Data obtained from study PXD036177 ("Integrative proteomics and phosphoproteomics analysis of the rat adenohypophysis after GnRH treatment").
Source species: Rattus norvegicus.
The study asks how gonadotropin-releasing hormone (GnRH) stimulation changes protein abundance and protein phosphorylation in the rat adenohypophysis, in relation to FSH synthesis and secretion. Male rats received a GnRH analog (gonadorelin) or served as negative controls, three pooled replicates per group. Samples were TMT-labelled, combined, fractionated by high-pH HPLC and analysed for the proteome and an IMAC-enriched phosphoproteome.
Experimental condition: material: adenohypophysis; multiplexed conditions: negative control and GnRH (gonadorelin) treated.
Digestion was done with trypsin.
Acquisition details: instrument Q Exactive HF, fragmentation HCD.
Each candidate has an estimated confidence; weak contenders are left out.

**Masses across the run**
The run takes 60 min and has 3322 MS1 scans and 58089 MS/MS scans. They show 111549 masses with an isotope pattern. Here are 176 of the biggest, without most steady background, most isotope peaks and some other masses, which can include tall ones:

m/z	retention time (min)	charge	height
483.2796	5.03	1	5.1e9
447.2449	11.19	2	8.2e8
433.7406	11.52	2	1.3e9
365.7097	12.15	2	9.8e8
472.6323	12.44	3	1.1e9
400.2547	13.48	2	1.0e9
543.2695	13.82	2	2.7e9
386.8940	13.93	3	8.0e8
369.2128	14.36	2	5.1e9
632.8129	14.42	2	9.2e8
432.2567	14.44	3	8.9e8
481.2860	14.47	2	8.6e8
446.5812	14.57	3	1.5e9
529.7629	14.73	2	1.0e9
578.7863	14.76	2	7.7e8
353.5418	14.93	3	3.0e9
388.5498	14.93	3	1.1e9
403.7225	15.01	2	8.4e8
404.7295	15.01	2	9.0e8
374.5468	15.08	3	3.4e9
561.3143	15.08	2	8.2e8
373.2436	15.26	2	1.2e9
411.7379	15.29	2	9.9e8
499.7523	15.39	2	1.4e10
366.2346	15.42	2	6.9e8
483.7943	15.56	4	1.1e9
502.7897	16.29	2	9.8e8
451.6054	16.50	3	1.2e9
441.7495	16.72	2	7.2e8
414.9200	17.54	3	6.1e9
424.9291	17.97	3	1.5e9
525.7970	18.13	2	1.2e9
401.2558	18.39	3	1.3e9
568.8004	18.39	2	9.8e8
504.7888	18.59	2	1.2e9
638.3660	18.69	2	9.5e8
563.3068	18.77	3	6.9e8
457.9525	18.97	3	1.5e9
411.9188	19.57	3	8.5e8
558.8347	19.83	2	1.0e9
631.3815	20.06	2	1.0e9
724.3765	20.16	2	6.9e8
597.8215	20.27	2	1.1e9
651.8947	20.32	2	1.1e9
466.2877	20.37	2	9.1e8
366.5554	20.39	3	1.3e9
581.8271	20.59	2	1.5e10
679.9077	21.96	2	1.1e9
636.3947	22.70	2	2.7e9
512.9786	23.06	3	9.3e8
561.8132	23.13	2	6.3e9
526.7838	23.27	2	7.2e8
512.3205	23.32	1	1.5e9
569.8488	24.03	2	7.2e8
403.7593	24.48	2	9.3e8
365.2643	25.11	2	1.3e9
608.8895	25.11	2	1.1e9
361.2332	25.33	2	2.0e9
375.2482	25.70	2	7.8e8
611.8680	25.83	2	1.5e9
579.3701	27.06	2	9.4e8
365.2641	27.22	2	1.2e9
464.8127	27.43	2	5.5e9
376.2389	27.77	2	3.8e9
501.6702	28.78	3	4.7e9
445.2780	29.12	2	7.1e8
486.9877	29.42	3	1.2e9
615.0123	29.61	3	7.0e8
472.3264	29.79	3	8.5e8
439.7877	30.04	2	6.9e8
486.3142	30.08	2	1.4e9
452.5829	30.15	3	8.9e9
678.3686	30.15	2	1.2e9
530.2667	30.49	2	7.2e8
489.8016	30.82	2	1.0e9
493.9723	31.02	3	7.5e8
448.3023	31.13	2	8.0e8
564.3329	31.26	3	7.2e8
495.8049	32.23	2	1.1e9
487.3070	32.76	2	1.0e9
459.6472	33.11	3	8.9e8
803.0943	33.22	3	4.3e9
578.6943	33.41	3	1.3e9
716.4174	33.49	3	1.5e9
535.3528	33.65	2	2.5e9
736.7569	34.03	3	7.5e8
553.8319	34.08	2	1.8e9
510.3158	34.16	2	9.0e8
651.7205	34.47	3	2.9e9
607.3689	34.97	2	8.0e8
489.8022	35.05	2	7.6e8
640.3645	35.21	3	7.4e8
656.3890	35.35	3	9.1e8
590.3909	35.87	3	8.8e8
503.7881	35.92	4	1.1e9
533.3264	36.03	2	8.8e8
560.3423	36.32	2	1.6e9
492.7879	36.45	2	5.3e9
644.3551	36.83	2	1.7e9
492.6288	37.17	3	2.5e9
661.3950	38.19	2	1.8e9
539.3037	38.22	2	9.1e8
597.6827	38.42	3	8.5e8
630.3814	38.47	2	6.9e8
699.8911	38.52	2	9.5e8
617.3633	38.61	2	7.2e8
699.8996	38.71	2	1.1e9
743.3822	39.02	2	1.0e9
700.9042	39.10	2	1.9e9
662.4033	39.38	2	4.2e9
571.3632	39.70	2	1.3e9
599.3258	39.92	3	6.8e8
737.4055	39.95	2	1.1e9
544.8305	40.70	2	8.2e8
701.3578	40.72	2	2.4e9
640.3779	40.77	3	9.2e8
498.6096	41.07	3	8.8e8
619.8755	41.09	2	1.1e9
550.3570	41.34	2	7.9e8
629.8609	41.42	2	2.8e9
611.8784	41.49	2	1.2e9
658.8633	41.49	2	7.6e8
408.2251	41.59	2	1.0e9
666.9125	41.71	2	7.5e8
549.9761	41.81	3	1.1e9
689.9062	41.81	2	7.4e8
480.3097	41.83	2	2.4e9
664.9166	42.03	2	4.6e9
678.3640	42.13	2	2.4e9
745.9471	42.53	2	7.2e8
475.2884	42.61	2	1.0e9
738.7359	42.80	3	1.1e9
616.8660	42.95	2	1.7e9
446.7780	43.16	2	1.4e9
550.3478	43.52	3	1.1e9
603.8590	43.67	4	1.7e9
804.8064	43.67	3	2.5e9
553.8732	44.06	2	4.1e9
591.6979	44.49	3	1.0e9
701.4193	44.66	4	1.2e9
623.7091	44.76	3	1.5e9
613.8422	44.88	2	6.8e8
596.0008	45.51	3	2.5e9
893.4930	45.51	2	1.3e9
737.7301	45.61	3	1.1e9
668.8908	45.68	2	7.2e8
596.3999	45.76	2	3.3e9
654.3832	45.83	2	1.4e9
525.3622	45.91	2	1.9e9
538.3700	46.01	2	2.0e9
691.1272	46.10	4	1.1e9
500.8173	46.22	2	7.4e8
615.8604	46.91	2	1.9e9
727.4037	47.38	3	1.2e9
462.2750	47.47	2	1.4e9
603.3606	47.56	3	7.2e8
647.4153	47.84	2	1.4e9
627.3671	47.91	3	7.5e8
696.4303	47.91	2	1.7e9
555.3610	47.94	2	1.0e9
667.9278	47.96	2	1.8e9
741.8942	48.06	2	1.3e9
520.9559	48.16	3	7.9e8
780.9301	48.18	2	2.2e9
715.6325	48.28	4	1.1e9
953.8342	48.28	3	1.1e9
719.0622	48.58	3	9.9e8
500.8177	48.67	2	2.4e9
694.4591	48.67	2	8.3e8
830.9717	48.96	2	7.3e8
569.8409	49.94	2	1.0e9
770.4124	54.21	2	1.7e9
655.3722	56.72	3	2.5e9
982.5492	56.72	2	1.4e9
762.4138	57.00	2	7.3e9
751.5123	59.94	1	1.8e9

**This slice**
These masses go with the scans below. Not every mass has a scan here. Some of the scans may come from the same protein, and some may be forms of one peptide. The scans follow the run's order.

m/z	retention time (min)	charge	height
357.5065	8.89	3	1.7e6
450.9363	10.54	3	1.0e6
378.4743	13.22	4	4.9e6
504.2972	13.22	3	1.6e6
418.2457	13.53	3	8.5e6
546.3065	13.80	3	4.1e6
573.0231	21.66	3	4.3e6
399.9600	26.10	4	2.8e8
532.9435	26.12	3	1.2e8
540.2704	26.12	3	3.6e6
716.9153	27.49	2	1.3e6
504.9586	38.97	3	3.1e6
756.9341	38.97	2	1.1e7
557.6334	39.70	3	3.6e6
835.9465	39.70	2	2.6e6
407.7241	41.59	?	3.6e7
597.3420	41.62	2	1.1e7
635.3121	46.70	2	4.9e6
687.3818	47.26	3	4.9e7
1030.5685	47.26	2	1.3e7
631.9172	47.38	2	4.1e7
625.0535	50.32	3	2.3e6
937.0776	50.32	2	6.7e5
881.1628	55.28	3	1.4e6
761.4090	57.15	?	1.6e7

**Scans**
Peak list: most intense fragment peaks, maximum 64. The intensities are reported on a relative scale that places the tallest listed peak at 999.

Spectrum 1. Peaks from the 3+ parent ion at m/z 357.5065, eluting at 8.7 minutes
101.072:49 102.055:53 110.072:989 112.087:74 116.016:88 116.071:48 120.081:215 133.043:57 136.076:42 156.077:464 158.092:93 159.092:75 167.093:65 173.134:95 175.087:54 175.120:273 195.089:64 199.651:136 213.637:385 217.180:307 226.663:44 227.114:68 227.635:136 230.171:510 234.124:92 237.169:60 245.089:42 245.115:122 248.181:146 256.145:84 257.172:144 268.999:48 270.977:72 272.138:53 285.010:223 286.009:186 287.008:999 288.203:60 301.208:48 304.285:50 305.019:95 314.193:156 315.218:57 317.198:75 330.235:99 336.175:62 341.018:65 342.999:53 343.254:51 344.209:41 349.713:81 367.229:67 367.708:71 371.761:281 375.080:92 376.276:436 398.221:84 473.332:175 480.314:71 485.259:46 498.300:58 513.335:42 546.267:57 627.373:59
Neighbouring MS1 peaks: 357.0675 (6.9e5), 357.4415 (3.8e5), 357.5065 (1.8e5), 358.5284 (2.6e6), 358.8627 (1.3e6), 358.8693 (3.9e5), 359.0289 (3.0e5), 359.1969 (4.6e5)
Peaks accounted for:
156.077  y1 +H
227.114  y2 +A
227.635  b2++ +(+229.16)-SH
256.145  b3++ +G
336.175  prec-CH4SO+++
110.072  H immonium
159.092  W immonium
230.171  whole tag
Peptide matches:
1. (+229.16)-SHGM(+15.99)WAH | tentative, 50%
From: Arginyl-tRNA--protein transferase 1 (Ate1, A0A8I6AL43), if the peptide is right

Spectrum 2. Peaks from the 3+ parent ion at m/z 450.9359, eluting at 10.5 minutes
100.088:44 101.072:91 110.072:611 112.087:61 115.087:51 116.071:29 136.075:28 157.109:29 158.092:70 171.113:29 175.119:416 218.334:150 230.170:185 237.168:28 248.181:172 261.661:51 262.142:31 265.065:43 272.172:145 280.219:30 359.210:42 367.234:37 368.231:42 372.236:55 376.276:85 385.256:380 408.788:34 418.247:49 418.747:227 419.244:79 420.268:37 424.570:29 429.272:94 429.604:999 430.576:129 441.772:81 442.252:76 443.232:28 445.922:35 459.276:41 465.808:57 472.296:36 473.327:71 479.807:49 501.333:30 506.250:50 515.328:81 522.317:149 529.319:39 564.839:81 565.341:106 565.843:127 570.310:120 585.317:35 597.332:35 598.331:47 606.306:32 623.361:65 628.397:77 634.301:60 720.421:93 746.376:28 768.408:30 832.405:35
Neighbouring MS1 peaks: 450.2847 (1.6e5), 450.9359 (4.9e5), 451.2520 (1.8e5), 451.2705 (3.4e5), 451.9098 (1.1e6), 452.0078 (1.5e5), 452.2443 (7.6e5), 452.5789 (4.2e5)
Peaks accounted for: no ion series assigned
Peptide matches: not identified

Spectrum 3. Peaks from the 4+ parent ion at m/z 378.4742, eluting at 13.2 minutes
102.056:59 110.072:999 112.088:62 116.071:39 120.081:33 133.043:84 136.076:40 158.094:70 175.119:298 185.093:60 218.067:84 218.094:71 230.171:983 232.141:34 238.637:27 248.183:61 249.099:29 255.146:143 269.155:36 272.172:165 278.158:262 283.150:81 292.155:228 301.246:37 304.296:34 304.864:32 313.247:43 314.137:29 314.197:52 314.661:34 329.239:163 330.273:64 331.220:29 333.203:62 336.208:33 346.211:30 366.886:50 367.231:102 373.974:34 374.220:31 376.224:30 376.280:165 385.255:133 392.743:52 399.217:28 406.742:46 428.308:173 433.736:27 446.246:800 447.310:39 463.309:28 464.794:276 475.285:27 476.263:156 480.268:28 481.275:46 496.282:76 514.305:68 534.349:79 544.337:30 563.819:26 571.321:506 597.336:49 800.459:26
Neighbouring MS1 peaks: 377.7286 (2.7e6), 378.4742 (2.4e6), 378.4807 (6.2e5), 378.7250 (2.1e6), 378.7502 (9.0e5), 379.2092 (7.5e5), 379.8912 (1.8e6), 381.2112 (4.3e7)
Peaks accounted for:
175.119  y1 +R
272.172  y2 +P
385.255  y3 +L
514.305  y4 +E
571.321  y5 +G
464.794  y6++ +K(+229.16)
331.220  b1 +(+229.16)-T
446.246  b2 +D
292.155  b3++ +H
314.197  b4+++ +K(+229.16)
333.203  b5+++ +G
563.819  b6++ +E
158.094  y1-NH3
255.146  y2-NH3
496.282  y4-H2O
283.150  b3-H2O++
373.974  prec-H2O++++
374.220  prec-NH3++++
102.056  E immonium
110.072  H immonium
112.088  R-NH3 immonium
230.171  whole tag
Peptide matches:
1. (+229.16)-TDHK(+229.16)GELPR | firm, 99%
From: RWD domain-containing protein 4 (Rwdd4, Q569B7)

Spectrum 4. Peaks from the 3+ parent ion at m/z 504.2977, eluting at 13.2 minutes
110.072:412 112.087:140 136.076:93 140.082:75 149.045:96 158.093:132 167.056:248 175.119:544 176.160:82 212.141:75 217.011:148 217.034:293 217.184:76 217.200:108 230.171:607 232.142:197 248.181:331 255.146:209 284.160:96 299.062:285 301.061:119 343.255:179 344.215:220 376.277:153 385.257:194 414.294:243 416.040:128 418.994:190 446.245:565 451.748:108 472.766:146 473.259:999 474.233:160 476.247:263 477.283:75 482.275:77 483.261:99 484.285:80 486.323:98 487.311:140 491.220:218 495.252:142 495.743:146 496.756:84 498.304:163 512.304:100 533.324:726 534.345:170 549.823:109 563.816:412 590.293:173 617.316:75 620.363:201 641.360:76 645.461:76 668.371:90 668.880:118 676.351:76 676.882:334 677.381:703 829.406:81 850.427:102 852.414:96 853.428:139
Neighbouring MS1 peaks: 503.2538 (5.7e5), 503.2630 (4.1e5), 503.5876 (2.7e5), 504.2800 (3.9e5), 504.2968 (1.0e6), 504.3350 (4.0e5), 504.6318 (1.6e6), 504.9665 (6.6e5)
Same neutral mass as scan 3, at another charge and at about the same time. The peaks in common include that scan's b2, b6++, y1 and y3.
Peaks accounted for:
175.119  y1 +R
385.257  y3 +LP
533.324  y7++
446.245  b2 +(+229.16)-TD
563.816  b6++
620.363  b7++ +L
668.880  b8++ +P
158.093  y1-NH3
255.146  y2-NH3
110.072  H immonium
112.087  R-NH3 immonium
230.171  whole tag
Peptide matches:
1. (+229.16)-TDHK(+229.16)GELPR | good, 95%
From: RWD domain-containing protein 4 (Rwdd4, Q569B7)

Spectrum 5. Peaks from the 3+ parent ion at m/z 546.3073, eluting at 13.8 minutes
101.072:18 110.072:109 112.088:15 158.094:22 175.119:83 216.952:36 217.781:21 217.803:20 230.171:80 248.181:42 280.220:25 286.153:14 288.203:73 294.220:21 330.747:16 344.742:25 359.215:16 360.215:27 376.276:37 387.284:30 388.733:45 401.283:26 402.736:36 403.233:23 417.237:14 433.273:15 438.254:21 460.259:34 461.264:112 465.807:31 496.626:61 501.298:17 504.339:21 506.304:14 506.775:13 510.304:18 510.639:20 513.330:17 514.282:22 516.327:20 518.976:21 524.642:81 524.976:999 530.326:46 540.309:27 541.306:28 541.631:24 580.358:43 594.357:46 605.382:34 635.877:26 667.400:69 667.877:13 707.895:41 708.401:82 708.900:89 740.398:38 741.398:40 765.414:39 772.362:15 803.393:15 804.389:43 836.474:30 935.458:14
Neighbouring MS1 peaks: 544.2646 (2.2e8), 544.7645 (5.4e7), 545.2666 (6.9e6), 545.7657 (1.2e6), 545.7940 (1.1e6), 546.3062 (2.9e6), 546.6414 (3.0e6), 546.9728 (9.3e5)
Peaks accounted for:
175.119  y1 +R
294.220  b1++ +(+229.16)-K(+229.16)
344.742  b2++ +T
401.283  b3++ +I
465.807  b4++ +E
530.326  b5++ +E
594.357  b6++ +Q
667.877  b7++ +M(+15.99)
158.094  y1-NH3
286.153  y2-NH3
772.362  y6-CH4SO
524.976  prec-CH4SO+++
540.309  prec-H2O+++
101.072  Q immonium
112.088  R-NH3 immonium
230.171  whole tag
Peptide matches:
1. (+229.16)-K(+229.16)TIEEQM(+15.99)QR | good, 90%
From: Receptor-type tyrosine-protein phosphatase-like N (Ptprn, Q63259)

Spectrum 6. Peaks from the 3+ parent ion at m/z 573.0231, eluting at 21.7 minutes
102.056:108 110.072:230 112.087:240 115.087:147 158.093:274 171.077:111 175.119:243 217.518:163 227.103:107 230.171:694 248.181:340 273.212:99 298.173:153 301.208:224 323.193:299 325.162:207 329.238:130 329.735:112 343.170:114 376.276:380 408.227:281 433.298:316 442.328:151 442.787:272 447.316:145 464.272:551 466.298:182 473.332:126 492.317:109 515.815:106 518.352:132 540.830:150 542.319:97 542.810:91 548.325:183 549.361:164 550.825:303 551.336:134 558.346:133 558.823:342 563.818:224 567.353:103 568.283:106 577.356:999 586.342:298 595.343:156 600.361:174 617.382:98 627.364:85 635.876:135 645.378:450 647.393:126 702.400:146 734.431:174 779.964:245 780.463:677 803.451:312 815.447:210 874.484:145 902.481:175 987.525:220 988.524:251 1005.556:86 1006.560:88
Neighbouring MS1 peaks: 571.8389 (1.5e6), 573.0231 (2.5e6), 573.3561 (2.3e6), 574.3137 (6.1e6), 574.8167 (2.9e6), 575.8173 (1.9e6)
Peaks accounted for:
376.276  y1 +K(+229.16)
447.316  y2 +A
518.352  y3 +A
647.393  y4 +E
734.431  y5 +S
329.735  b2++ +(+229.16)-K(+229.16)A
442.787  b4++ +PE
492.317  b5++ +V
600.361  b7++ +SE
635.876  b8++ +A
627.364  b8-NH3++
567.353  prec-NH3+++
102.056  E immonium
230.171  whole tag
Peptide matches:
1. (+229.16)-K(+229.16)APEVSEAAK(+229.16) | good, 90%
From: Melanoma-associated antigen D1 (Maged2, A0A0G2K8U1)

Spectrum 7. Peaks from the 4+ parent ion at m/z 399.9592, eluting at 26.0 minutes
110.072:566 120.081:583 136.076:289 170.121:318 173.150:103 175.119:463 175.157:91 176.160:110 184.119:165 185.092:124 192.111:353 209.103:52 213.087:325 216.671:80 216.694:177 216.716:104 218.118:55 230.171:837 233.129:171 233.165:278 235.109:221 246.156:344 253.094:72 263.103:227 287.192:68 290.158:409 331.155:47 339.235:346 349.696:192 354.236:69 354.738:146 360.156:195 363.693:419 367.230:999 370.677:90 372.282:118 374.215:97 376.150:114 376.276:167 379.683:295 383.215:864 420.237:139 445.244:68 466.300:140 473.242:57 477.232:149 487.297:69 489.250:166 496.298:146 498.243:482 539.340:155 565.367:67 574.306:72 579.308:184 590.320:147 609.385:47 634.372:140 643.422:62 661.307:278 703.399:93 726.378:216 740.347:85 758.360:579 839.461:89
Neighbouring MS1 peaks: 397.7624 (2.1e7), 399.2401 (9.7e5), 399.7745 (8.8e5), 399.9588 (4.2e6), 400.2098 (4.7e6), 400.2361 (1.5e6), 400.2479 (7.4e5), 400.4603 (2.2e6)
Peaks accounted for:
175.119  y1 +R
246.156  y2 +A
383.215  y3 +H
192.111  y3++
498.243  y4 +D
661.307  y5 +Y
331.155  y5++
758.360  y6 +P
379.683  y6++
367.230  b1 +(+229.16)-H
184.119  b1++
579.308  b3 +PD
290.158  b3++
726.378  b4 +F
363.693  b4++
839.461  b5 +L
420.237  b5++
740.347  y6-H2O
370.677  y6-H2O++
339.235  a1
185.092  internal-PD-CO
209.103  internal-HA
213.087  internal-PD
235.109  internal-DF-CO
253.094  internal-DH
263.103  internal-DF
360.156  internal-PDF
376.150  internal-PYD
473.242  internal-PDFL
110.072  H immonium
120.081  F immonium
136.076  Y immonium
230.171  whole tag
Peptide matches:
1. (+229.16)-HPDFLPYDHAR | firm, 99%
From: Receptor-type tyrosine-protein phosphatase-like N (Ptprn, Q63259)
Another precursor seems to contribute: (+229.16)-HVVFIAQR, 3+, precursor 400.25. Ions: y3 374.215, b2 466.300, y4 487.297, b3 565.367, y5 634.372

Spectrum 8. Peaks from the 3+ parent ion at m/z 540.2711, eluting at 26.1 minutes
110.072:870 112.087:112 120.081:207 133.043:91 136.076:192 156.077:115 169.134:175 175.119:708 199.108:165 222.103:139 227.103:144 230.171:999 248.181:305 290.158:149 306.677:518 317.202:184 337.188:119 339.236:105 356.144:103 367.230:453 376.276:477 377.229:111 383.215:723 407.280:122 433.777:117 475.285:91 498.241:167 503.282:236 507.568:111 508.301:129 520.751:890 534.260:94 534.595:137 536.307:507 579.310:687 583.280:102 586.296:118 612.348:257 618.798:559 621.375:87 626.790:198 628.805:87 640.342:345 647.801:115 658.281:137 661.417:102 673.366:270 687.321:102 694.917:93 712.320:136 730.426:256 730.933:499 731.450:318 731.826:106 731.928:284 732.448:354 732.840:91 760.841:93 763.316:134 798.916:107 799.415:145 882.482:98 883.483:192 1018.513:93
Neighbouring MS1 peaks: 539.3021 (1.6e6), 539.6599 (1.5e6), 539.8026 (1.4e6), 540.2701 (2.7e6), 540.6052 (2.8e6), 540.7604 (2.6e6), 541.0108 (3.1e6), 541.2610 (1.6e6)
Relative to scan 7, this peptide measures about 21.98 Da heavier. Shared peaks include scan 7's b1, b3, b3++, y1 and y3.
Peaks accounted for:
175.119  y1 +R
383.215  y3 +HA
520.751  y8++
626.790  y10++ +PD
367.230  b1 +(+229.16)-H
579.310  b3 +PD
290.158  b3++
618.798  b8++
687.321  b9++ +H
763.316  y6-NH3
339.236  a1
534.595  prec-NH3+++
110.072  H immonium
112.087  R-NH3 immonium
120.081  F immonium
136.076  Y immonium
230.171  whole tag
Peptide matches:
1. (+229.16)-HPDFLPYDHAR with a sodium ion in place of a proton (+21.982 Da) (unlocalised) | good, 90%
From: Receptor-type tyrosine-protein phosphatase-like N (Ptprn, Q63259)

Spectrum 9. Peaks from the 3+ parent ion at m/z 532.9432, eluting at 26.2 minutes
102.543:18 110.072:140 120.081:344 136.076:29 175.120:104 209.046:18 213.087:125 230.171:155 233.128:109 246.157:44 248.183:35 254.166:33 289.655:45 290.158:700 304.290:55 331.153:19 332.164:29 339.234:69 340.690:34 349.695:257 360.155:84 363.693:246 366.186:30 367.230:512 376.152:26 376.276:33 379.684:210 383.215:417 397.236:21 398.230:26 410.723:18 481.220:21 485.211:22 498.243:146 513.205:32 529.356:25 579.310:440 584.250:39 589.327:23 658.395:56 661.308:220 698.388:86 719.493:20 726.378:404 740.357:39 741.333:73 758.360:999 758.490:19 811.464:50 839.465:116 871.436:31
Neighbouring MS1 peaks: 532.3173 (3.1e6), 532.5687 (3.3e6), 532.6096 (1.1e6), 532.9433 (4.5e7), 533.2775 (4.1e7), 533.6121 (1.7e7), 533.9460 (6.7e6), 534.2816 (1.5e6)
Same neutral mass as scan 7, in a different charge state and at about the same time. Recurring here: scan 7's y1, y2, y3, y4, y5, y5++, y6 and y6++.
Peaks accounted for:
175.120  y1 +R
246.157  y2 +A
383.215  y3 +H
498.243  y4 +D
661.308  y5 +Y
331.153  y5++
758.360  y6 +P
379.684  y6++
871.436  y7 +L
367.230  b1 +(+229.16)-H
579.310  b3 +PD
290.158  b3++
726.378  b4 +F
363.693  b4++
839.465  b5 +L
366.186  y3-NH3
481.220  y4-NH3
741.333  y6-NH3
339.234  a1
698.388  a4
811.464  a5
213.087  internal-PD
360.155  internal-PDF
376.152  internal-PYD
584.250  internal-PYDHA
110.072  H immonium
120.081  F immonium
136.076  Y immonium
230.171  whole tag
Peptide matches:
1. (+229.16)-HPDFLPYDHAR | firm, 99%
From: Receptor-type tyrosine-protein phosphatase-like N (Ptprn, Q63259)

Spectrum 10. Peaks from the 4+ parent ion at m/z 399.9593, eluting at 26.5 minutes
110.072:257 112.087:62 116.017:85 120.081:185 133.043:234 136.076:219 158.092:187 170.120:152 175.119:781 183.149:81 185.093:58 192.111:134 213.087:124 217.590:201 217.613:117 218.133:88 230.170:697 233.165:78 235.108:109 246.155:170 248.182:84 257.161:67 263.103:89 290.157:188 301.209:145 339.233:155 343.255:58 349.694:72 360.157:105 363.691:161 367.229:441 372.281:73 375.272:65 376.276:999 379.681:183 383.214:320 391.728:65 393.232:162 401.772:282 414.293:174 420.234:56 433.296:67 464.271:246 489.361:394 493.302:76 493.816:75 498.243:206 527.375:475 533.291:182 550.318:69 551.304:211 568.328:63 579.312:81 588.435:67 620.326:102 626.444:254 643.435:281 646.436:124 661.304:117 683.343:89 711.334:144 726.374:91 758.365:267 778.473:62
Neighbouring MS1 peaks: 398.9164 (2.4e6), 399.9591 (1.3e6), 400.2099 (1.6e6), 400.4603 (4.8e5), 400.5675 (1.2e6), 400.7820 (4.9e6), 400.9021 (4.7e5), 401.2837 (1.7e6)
The same neutral mass as scan 9, in a different charge state and at about the same time. Shared peaks include that scan's b4++, y1, y2, y3, y4, y5, y6 and y6++.
Peaks accounted for:
175.119  y1 +R
246.155  y2 +A
383.214  y3 +H
192.111  y3++
498.243  y4 +D
661.304  y5 +Y
758.365  y6 +P
379.681  y6++
367.229  b1 +(+229.16)-H
579.312  b3 +PD
290.157  b3++
726.374  b4 +F
363.691  b4++
420.234  b5++ +L
158.092  y1-NH3
339.233  a1
551.304  a3
360.157  internal-PDF
110.072  H immonium
112.087  R-NH3 immonium
120.081  F immonium
136.076  Y immonium
230.170  whole tag
Peptide matches:
1. (+229.16)-HPDFLPYDHAR | firm, 99%
From: Receptor-type tyrosine-protein phosphatase-like N (Ptprn, Q63259)

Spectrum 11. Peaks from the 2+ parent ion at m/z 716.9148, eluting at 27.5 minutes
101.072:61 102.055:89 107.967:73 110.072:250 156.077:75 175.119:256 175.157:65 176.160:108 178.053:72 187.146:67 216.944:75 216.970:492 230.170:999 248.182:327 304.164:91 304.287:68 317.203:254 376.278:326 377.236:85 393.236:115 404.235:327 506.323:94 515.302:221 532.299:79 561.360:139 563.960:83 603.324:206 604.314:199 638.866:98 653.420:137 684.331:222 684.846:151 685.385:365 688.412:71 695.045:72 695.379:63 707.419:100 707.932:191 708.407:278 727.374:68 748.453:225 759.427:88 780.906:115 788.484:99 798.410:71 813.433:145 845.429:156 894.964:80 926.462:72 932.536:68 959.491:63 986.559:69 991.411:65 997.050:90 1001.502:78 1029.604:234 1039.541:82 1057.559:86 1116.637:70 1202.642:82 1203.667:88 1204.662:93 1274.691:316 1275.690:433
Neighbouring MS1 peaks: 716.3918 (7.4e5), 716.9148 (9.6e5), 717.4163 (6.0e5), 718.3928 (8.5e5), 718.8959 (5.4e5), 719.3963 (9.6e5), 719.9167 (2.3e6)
Peaks accounted for:
376.278  y1 +K(+229.16)
748.453  y4 +PQF
932.536  y6 +PS
1029.604  y7 +P
515.302  y7++
1116.637  y8 +S
317.203  b1 +(+229.16)-S
404.235  b2 +S
685.385  b5 +PPS
1057.559  b8 +PQF
506.323  y2-NH3
1039.541  b8-H2O
708.407  prec-NH3++
101.072  Q immonium
230.170  whole tag
Peptide matches:
1. (+229.16)-SSPPSPQFK(+229.16) | firm, 99%
From: Arginyl-tRNA--protein transferase 1 (Ate1, A0A8I6AL43)

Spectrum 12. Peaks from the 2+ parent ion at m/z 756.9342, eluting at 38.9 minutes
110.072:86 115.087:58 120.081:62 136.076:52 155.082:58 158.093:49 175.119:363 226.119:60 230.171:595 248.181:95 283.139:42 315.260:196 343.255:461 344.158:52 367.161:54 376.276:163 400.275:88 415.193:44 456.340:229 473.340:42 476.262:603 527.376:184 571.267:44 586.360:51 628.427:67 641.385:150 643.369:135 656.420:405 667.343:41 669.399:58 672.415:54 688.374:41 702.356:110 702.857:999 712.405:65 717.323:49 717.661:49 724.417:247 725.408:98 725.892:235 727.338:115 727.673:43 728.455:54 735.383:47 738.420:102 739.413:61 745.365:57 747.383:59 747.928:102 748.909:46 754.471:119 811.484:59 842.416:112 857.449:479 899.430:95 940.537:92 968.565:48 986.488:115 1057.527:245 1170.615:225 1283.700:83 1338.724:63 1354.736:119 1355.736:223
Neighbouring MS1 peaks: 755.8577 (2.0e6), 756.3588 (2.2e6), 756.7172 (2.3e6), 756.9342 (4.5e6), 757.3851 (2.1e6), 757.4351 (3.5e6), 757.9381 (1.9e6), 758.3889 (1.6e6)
Peaks accounted for:
175.119  y1 +R
857.449  y9
986.488  y10 +E
1057.527  y11 +A
1170.615  y12 +L
343.255  b1 +(+229.16)-L
456.340  b2 +L
527.376  b3 +A
656.420  b4 +E
968.565  b8
158.093  y1-NH3
344.158  y3-NH3
415.193  y4-NH3
315.260  a1
628.427  a4
747.928  prec-H2O++
226.119  internal-PAG
230.171  whole tag
Peptide matches:
1. (+229.16)-LLAEPAGSLAGER | firm, 99%
From: Inositol-tetrakisphosphate 1-kinase (Itpk1, D3ZQM7)

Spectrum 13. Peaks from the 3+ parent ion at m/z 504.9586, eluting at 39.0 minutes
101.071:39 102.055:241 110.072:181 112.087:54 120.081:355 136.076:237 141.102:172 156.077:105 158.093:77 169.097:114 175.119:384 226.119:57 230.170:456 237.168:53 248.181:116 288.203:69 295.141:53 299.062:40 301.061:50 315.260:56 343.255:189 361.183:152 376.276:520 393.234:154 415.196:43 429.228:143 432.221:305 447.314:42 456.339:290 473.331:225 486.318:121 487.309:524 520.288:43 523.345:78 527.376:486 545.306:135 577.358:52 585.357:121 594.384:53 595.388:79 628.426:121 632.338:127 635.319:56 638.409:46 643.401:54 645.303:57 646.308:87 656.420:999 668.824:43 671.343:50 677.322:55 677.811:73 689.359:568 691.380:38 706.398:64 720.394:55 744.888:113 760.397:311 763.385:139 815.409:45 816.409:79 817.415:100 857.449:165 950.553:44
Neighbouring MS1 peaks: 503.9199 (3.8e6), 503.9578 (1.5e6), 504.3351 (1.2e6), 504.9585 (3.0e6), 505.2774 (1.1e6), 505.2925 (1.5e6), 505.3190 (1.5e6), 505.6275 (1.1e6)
The same neutral mass as scan 12, in a different charge state and at about the same time. The peaks in common include scan 12's b1, b2, b3, b4, y1 and y9.
Peaks accounted for:
175.119  y1 +R
361.183  y3 +GE
432.221  y4 +A
545.306  y5 +L
632.338  y6 +S
689.359  y7 +G
760.397  y8 +A
857.449  y9 +P
429.228  y9++
343.255  b1 +(+229.16)-L
456.339  b2 +L
527.376  b3 +A
656.420  b4 +E
158.093  y1-NH3
415.196  y4-NH3
671.343  y7-H2O
638.409  b4-H2O
950.553  b8-H2O
315.260  a1
628.426  a4
141.102  internal-PA-CO
169.097  internal-PA
226.119  internal-PAG
102.055  E immonium
112.087  R-NH3 immonium
230.170  whole tag
Peptide matches:
1. (+229.16)-LLAEPAGSLAGER | firm, 99%
From: Inositol-tetrakisphosphate 1-kinase (Itpk1, D3ZQM7)

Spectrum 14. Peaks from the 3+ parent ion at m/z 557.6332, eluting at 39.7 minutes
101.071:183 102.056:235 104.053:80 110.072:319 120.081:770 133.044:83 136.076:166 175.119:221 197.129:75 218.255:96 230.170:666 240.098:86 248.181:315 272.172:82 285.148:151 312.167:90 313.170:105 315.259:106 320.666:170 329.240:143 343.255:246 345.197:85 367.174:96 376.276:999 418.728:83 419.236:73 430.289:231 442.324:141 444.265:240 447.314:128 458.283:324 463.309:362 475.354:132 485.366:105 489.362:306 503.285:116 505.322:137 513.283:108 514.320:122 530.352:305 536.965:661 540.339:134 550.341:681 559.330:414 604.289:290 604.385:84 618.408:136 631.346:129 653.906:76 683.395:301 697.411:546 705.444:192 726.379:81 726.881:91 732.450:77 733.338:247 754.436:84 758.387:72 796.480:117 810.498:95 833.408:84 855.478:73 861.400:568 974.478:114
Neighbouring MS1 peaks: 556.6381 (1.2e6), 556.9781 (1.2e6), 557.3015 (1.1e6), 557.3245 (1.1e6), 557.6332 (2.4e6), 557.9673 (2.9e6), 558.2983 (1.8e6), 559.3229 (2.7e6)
Peaks accounted for:
376.276  y1 +K(+229.16)
463.309  y2 +S
550.341  y3 +S
697.411  y4 +F
810.498  y5 +I
345.197  b1 +(+229.16)-D
444.265  b2 +V
604.289  b3 +C(+57.02)
733.338  b4 +E
861.400  b5 +Q
974.478  b6 +I
833.408  a5
101.071  Q immonium
102.056  E immonium
120.081  F immonium
133.044  C(cam) immonium
230.170  whole tag
Peptide matches:
1. (+229.16)-DVC(+57.02)EQIFSSK(+229.16) | firm, 99%
From: Reversion-inducing-cysteine-rich protein with kazal motifs (Reck, A0A8I5ZRL0)

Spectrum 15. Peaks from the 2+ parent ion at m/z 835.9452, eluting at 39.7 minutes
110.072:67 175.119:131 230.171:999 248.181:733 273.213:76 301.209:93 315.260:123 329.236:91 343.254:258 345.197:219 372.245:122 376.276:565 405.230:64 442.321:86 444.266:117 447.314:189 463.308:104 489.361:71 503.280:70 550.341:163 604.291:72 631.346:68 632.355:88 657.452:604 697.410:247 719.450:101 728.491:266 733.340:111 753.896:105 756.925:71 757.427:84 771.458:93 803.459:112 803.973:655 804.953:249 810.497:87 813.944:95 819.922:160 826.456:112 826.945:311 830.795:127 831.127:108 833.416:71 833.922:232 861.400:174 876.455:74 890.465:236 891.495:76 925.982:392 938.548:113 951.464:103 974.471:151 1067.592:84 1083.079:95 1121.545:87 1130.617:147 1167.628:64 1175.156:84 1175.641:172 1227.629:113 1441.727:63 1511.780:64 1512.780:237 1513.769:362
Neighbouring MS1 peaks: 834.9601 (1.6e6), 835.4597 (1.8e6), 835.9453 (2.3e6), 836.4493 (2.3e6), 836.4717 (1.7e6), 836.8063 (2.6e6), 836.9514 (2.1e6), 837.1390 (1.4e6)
The same neutral mass as scan 14, in a different charge state and at about the same time. The peaks in common include that scan's b4, b5, b6, y1, y2, y3, y4 and y5.
Peaks accounted for:
376.276  y1 +K(+229.16)
463.308  y2 +S
550.341  y3 +S
697.410  y4 +F
810.497  y5 +I
938.548  y6 +Q
1067.592  y7 +E
1227.629  y8 +C(+57.02)
345.197  b1 +(+229.16)-D
444.266  b2 +V
604.291  b3 +C(+57.02)
733.340  b4 +E
861.400  b5 +Q
974.471  b6 +I
1121.545  b7 +F
826.945  prec-H2O++
230.171  whole tag
Peptide matches:
1. (+229.16)-DVC(+57.02)EQIFSSK(+229.16) | firm, 99%
From: Reversion-inducing-cysteine-rich protein with kazal motifs (Reck, A0A8I5ZRL0)

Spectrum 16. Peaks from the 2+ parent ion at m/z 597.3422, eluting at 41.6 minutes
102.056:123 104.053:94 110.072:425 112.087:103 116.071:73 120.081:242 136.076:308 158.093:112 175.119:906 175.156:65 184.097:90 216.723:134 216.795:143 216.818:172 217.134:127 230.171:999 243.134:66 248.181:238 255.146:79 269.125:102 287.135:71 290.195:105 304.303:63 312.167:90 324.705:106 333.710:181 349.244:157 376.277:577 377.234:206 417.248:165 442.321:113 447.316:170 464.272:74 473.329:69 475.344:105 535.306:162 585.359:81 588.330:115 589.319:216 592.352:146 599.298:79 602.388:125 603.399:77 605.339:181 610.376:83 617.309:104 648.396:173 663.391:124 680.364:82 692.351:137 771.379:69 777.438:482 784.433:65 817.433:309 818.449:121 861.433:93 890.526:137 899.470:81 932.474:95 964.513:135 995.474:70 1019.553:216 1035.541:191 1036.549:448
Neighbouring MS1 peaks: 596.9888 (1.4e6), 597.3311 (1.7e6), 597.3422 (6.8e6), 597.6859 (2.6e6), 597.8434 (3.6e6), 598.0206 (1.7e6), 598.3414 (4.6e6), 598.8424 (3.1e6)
Peaks accounted for:
175.119  y1 +R
417.248  y3 +LE
817.433  y7
377.234  b1 +(+229.16)-F
464.272  b2 +S
535.306  b3 +A
648.396  b4 +L
777.438  b5 +E
890.526  b6 +L
1019.553  b7 +E
158.093  y1-NH3
287.135  y2-NH3
349.244  a1
588.330  prec-H2O++
102.056  E immonium
112.087  R-NH3 immonium
120.081  F immonium
230.171  whole tag
Peptide matches:
1. (+229.16)-FSALELER | firm, 99%
From: Hexosyltransferase (Chpf2, D4ADR5)

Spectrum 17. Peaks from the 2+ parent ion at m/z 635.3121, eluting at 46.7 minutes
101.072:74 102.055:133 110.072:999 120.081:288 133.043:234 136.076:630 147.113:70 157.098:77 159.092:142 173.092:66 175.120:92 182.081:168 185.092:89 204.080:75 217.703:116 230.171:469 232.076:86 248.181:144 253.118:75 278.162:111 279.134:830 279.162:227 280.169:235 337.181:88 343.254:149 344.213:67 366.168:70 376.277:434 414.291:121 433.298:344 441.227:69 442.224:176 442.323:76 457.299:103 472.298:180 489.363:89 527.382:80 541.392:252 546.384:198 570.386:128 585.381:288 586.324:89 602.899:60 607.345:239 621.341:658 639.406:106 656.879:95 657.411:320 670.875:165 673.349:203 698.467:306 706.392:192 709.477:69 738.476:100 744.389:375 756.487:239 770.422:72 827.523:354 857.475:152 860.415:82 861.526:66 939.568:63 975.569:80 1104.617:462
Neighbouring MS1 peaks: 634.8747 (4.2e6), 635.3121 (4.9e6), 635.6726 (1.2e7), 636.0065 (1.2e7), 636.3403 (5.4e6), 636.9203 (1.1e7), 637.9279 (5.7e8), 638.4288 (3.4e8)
Peaks accounted for:
182.081  y1 +Y
253.118  y2 +A
673.349  b3 +(+229.16)-EWQ
744.389  b4 +A
857.475  b5 +L
101.072  Q immonium
102.055  E immonium
133.043  C(cam) immonium
136.076  Y immonium
159.092  W immonium
230.171  whole tag
Peptide matches:
1. (+229.16)-EWQALC(+57.02)AY | fair, 65%
From: Receptor-type tyrosine-protein phosphatase-like N (Ptprn, Q63259), if the peptide is right

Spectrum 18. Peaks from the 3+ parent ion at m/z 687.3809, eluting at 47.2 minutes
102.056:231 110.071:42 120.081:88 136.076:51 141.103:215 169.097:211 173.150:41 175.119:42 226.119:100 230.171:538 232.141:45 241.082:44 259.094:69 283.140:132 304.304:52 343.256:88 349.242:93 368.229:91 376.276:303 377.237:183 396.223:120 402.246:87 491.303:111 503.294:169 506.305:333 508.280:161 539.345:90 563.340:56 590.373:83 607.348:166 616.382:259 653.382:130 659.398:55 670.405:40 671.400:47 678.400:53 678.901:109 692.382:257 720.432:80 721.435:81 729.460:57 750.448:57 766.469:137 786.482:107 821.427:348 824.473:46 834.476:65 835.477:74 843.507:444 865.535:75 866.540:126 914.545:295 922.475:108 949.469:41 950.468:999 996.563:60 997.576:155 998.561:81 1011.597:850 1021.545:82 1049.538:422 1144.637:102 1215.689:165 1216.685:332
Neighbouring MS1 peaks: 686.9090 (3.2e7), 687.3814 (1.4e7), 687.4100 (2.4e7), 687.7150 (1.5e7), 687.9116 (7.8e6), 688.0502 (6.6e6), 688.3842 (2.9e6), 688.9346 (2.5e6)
Peaks accounted for:
175.119  y1 +R
232.141  y2 +G
402.246  y4 +GI
503.294  y5 +T
616.382  y6 +I
729.460  y7 +I
786.482  y8 +G
843.507  y9 +G
914.545  y10 +A
1011.597  y11 +P
506.305  y11++
343.256  b1 +(+229.16)-L
563.340  b3 +YG
692.382  b4 +E
821.427  b5 +E
950.468  b6 +E
1049.538  b7 +V
922.475  a6
1021.545  a7
141.103  internal-PA-CO
169.097  internal-PA
226.119  internal-PAG
241.082  internal-EE-H2O
259.094  internal-EE
283.140  internal-PAGG
396.223  internal-PAGGI
102.056  E immonium
136.076  Y immonium
230.171  whole tag
Peptide matches:
1. (+229.16)-LYGEEEVPAGGIITGIGR | firm, 99%
From: Methylcrotonoyl-CoA carboxylase beta chain, mitochondrial (Mccc2, Q5XIT9)
Another precursor seems to contribute: (+229.16)-FMVLNYK(+229.16), 2+, precursor 686.91. Ions: y1 376.276, b2 508.280, b3 607.348, y3 653.382, b4 720.432, y4 766.469, b5 834.476, y5 865.535

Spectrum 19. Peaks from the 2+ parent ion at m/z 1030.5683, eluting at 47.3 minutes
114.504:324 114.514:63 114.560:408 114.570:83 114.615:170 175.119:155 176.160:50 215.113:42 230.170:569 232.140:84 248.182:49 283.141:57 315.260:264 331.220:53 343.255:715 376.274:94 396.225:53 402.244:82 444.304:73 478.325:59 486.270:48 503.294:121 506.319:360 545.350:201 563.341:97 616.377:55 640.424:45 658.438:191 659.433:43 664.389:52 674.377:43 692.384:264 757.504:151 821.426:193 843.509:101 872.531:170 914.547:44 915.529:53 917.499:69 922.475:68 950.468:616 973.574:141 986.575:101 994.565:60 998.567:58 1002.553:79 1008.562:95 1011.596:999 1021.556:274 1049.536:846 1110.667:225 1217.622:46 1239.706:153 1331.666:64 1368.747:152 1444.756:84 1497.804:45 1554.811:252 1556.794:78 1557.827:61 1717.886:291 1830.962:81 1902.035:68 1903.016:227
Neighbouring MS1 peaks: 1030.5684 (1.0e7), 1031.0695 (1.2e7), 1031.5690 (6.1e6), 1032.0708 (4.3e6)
Same neutral mass as scan 18, at another charge and at about the same time. Recurring here: that scan's y1, y2, y4, y5, y6, y9, y10 and y11.
Peaks accounted for:
175.119  y1 +R
232.140  y2 +G
402.244  y4 +GI
503.294  y5 +T
616.377  y6 +I
843.509  y9 +GGI
914.547  y10 +A
1011.596  y11 +P
1110.667  y12 +V
1239.706  y13 +E
1368.747  y14 +E
1497.804  y15 +E
1554.811  y16 +G
1717.886  y17 +Y
343.255  b1 +(+229.16)-L
506.319  b2 +Y
563.341  b3 +G
692.384  b4 +E
821.426  b5 +E
950.468  b6 +E
1049.536  b7 +V
1217.622  b9 +PA
1331.666  b11 +GG
1444.756  b12 +I
1557.827  b13 +I
215.113  y2-NH3
486.270  y5-NH3
994.565  y11-NH3
674.377  b4-H2O
315.260  a1
478.325  a2
664.389  a4
922.475  a6
1021.556  prec-H2O++
283.141  internal-PAGG
396.225  internal-PAGGI
230.170  whole tag
Peptide matches:
1. (+229.16)-LYGEEEVPAGGIITGIGR | firm, 99%
From: Methylcrotonoyl-CoA carboxylase beta chain, mitochondrial (Mccc2, Q5XIT9)

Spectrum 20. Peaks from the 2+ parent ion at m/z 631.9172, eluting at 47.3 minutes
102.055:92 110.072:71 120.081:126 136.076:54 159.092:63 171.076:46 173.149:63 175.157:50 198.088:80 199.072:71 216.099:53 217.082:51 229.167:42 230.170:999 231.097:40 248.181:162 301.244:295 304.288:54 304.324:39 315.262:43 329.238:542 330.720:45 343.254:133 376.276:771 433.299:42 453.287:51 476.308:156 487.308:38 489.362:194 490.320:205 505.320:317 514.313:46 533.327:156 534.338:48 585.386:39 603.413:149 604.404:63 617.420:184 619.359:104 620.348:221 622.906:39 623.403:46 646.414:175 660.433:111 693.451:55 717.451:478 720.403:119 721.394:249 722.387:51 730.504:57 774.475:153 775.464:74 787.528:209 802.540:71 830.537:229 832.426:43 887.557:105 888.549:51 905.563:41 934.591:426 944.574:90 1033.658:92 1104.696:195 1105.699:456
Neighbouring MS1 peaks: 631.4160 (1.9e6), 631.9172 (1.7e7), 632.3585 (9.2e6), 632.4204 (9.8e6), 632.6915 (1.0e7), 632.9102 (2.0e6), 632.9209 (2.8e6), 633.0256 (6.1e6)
Peaks accounted for:
376.276  y1 +K(+229.16)
489.362  y2 +L
617.420  y3 +Q
730.504  y4 +I
787.528  y5 +G
934.591  y6 +F
329.238  b1 +(+229.16)-V
476.308  b2 +F
533.327  b3 +G
646.414  b4 +I
774.475  b5 +Q
887.557  b6 +L
301.244  a1
622.906  prec-H2O++
623.403  prec-NH3++
120.081  F immonium
230.170  whole tag
Peptide matches:
1. (+229.16)-VFGIQLK(+229.16) | firm, 99%
From: Melanoma-associated antigen D1 (Maged2, A0A0G2K8U1)

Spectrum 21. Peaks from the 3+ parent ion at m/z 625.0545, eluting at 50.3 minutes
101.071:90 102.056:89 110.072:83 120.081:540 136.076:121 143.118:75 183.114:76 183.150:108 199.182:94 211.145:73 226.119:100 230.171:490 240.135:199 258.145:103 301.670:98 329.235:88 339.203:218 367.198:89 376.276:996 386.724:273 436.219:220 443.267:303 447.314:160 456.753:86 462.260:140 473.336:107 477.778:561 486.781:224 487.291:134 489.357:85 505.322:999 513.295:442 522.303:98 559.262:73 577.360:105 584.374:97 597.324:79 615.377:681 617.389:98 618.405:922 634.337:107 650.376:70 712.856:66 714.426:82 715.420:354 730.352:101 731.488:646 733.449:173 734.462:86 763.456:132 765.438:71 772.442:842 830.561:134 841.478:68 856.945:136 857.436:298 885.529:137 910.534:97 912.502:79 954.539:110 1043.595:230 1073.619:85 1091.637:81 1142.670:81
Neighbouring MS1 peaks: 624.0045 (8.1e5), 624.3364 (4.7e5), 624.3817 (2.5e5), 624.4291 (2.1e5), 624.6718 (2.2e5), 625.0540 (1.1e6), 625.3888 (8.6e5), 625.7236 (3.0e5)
Peaks accounted for:
376.276  y1 +K(+229.16)
505.322  y2 +E
618.405  y3 +L
731.488  y4 +L
830.561  y5 +V
715.420  b5
772.442  b6 +G
885.529  b7 +I
1043.595  b9 +SA
1142.670  b10 +V
763.456  y13-NH3++
954.539  b8-H2O
183.150  internal-PL-CO
211.145  internal-PL
240.135  internal-GIS-H2O
258.145  internal-GIS
102.056  E immonium
230.171  whole tag
Peptide matches:
1. (+229.16)-TSSPLGISAVLLEK(+229.16) | firm, 99%
From: Receptor-type tyrosine-protein phosphatase-like N (Ptprn, Q63259)

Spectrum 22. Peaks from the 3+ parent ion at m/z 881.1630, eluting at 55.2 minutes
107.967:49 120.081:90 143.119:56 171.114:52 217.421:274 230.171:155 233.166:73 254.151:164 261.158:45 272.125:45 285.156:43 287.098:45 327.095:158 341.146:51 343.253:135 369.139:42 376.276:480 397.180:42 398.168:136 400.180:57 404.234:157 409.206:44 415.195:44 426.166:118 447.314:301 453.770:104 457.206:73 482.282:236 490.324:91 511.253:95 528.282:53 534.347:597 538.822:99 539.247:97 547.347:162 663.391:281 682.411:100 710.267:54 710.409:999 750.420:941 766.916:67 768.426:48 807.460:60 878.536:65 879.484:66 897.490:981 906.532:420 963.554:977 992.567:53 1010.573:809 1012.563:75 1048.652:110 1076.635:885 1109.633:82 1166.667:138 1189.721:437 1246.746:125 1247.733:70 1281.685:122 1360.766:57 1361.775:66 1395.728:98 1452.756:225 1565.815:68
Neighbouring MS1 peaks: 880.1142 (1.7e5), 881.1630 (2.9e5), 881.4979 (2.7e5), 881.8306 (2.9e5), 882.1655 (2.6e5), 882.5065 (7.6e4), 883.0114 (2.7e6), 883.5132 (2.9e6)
Peaks accounted for:
376.276  y1 +K(+229.16)
447.314  y2 +A
534.347  y3 +S
663.391  y4 +E
750.420  y5 +S
897.490  y6 +F
1010.573  y7 +L
1109.633  y8 +V
1166.667  y9 +G
1281.685  y10 +N(+0.98)
1395.728  y11 +N
1452.756  y12 +G
343.253  b1 +(+229.16)-I
490.324  b2 +F
547.347  b3 +G
710.409  b4 +Y
807.460  b5 +P
906.532  b6 +V
963.554  b7 +G
1076.635  b8 +I
1189.721  b9 +I
1246.746  b10 +G
879.484  y6-H2O
992.567  y7-H2O
682.411  a4
878.536  a6
143.119  internal-GI-CO
171.114  internal-GI
233.166  internal-LF-CO
254.151  internal-PVG
261.158  internal-LF
272.125  internal-N(+0.98)GV
285.156  internal-IGN
287.098  internal-GNN(+0.98)
400.180  internal-IGNN(+0.98)
120.081  F immonium
230.171  whole tag
Peptide matches:
1. (+229.16)-IFGYPVGIIGNN(+0.98)GVLFSESAK(+229.16) | good, 90%
2. (+229.16)-IFGYPVGIIGN(+0.98)NGVLFSESAK(+229.16) | speculative, 10%
From: Methylcrotonoyl-CoA carboxylase beta chain, mitochondrial (Mccc2, Q5XIT9)

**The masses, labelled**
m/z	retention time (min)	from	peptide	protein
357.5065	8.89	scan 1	(+229.16)-SHGM(+15.99)WAH (only a guess)	Ate1, if the peptide is right
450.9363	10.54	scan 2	unknown	-
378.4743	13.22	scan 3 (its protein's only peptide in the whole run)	(+229.16)-TDHK(+229.16)GELPR	Rwdd4 (rests on one peptide)
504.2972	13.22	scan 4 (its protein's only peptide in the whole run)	(+229.16)-TDHK(+229.16)GELPR	Rwdd4 (rests on one peptide)
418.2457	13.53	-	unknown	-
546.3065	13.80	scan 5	(+229.16)-K(+229.16)TIEEQM(+15.99)QR	Ptprn
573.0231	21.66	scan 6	(+229.16)-K(+229.16)APEVSEAAK(+229.16)	Maged2
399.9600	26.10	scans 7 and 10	(+229.16)-HPDFLPYDHAR	Ptprn
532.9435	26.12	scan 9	(+229.16)-HPDFLPYDHAR	Ptprn
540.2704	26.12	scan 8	(+229.16)-HPDFLPYDHAR + a sodium ion in place of a proton (+21.982 Da) (site open)	Ptprn
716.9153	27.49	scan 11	(+229.16)-SSPPSPQFK(+229.16)	Ate1
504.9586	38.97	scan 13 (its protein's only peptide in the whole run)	(+229.16)-LLAEPAGSLAGER	Itpk1 (rests on one peptide)
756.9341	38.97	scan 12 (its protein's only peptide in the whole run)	(+229.16)-LLAEPAGSLAGER	Itpk1 (rests on one peptide)
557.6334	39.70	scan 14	(+229.16)-DVC(+57.02)EQIFSSK(+229.16)	Reck
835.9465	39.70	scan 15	(+229.16)-DVC(+57.02)EQIFSSK(+229.16)	Reck
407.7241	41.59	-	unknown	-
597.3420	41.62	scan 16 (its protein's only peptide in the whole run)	(+229.16)-FSALELER	Chpf2 (rests on one peptide)
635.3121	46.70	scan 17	(+229.16)-EWQALC(+57.02)AY (uncertain)	Ptprn, if the peptide is right
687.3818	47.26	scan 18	(+229.16)-LYGEEEVPAGGIITGIGR	Mccc2
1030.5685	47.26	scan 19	(+229.16)-LYGEEEVPAGGIITGIGR	Mccc2
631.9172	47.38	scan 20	(+229.16)-VFGIQLK(+229.16)	Maged2
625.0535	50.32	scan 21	(+229.16)-TSSPLGISAVLLEK(+229.16)	Ptprn
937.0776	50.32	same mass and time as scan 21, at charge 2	(+229.16)-TSSPLGISAVLLEK(+229.16)	Ptprn
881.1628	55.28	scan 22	(+229.16)-IFGYPVGIIGNN(+0.98)GVLFSESAK(+229.16) (site uncertain)	Mccc2
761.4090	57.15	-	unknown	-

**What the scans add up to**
- Scans 5, 7, 8, 9, 10 and 21: 3 peptides of Receptor-type tyrosine-protein phosphatase-like N (Ptprn, Q63259). These scans cover residues 390-398, 438-451 and 744-754 of its 983 residues. Scan 17 may belong here too.
- Scans 6 and 20: 2 peptides of Melanoma-associated antigen D1 (Maged2, A0A0G2K8U1). These scans cover residues 47-56 and 331-337 of its 618 residues.
- Scans 18, 19 and 22: 2 peptides of Methylcrotonoyl-CoA carboxylase beta chain, mitochondrial (Mccc2, Q5XIT9). These scans cover residues 108-125 and 362-382 of its 563 residues.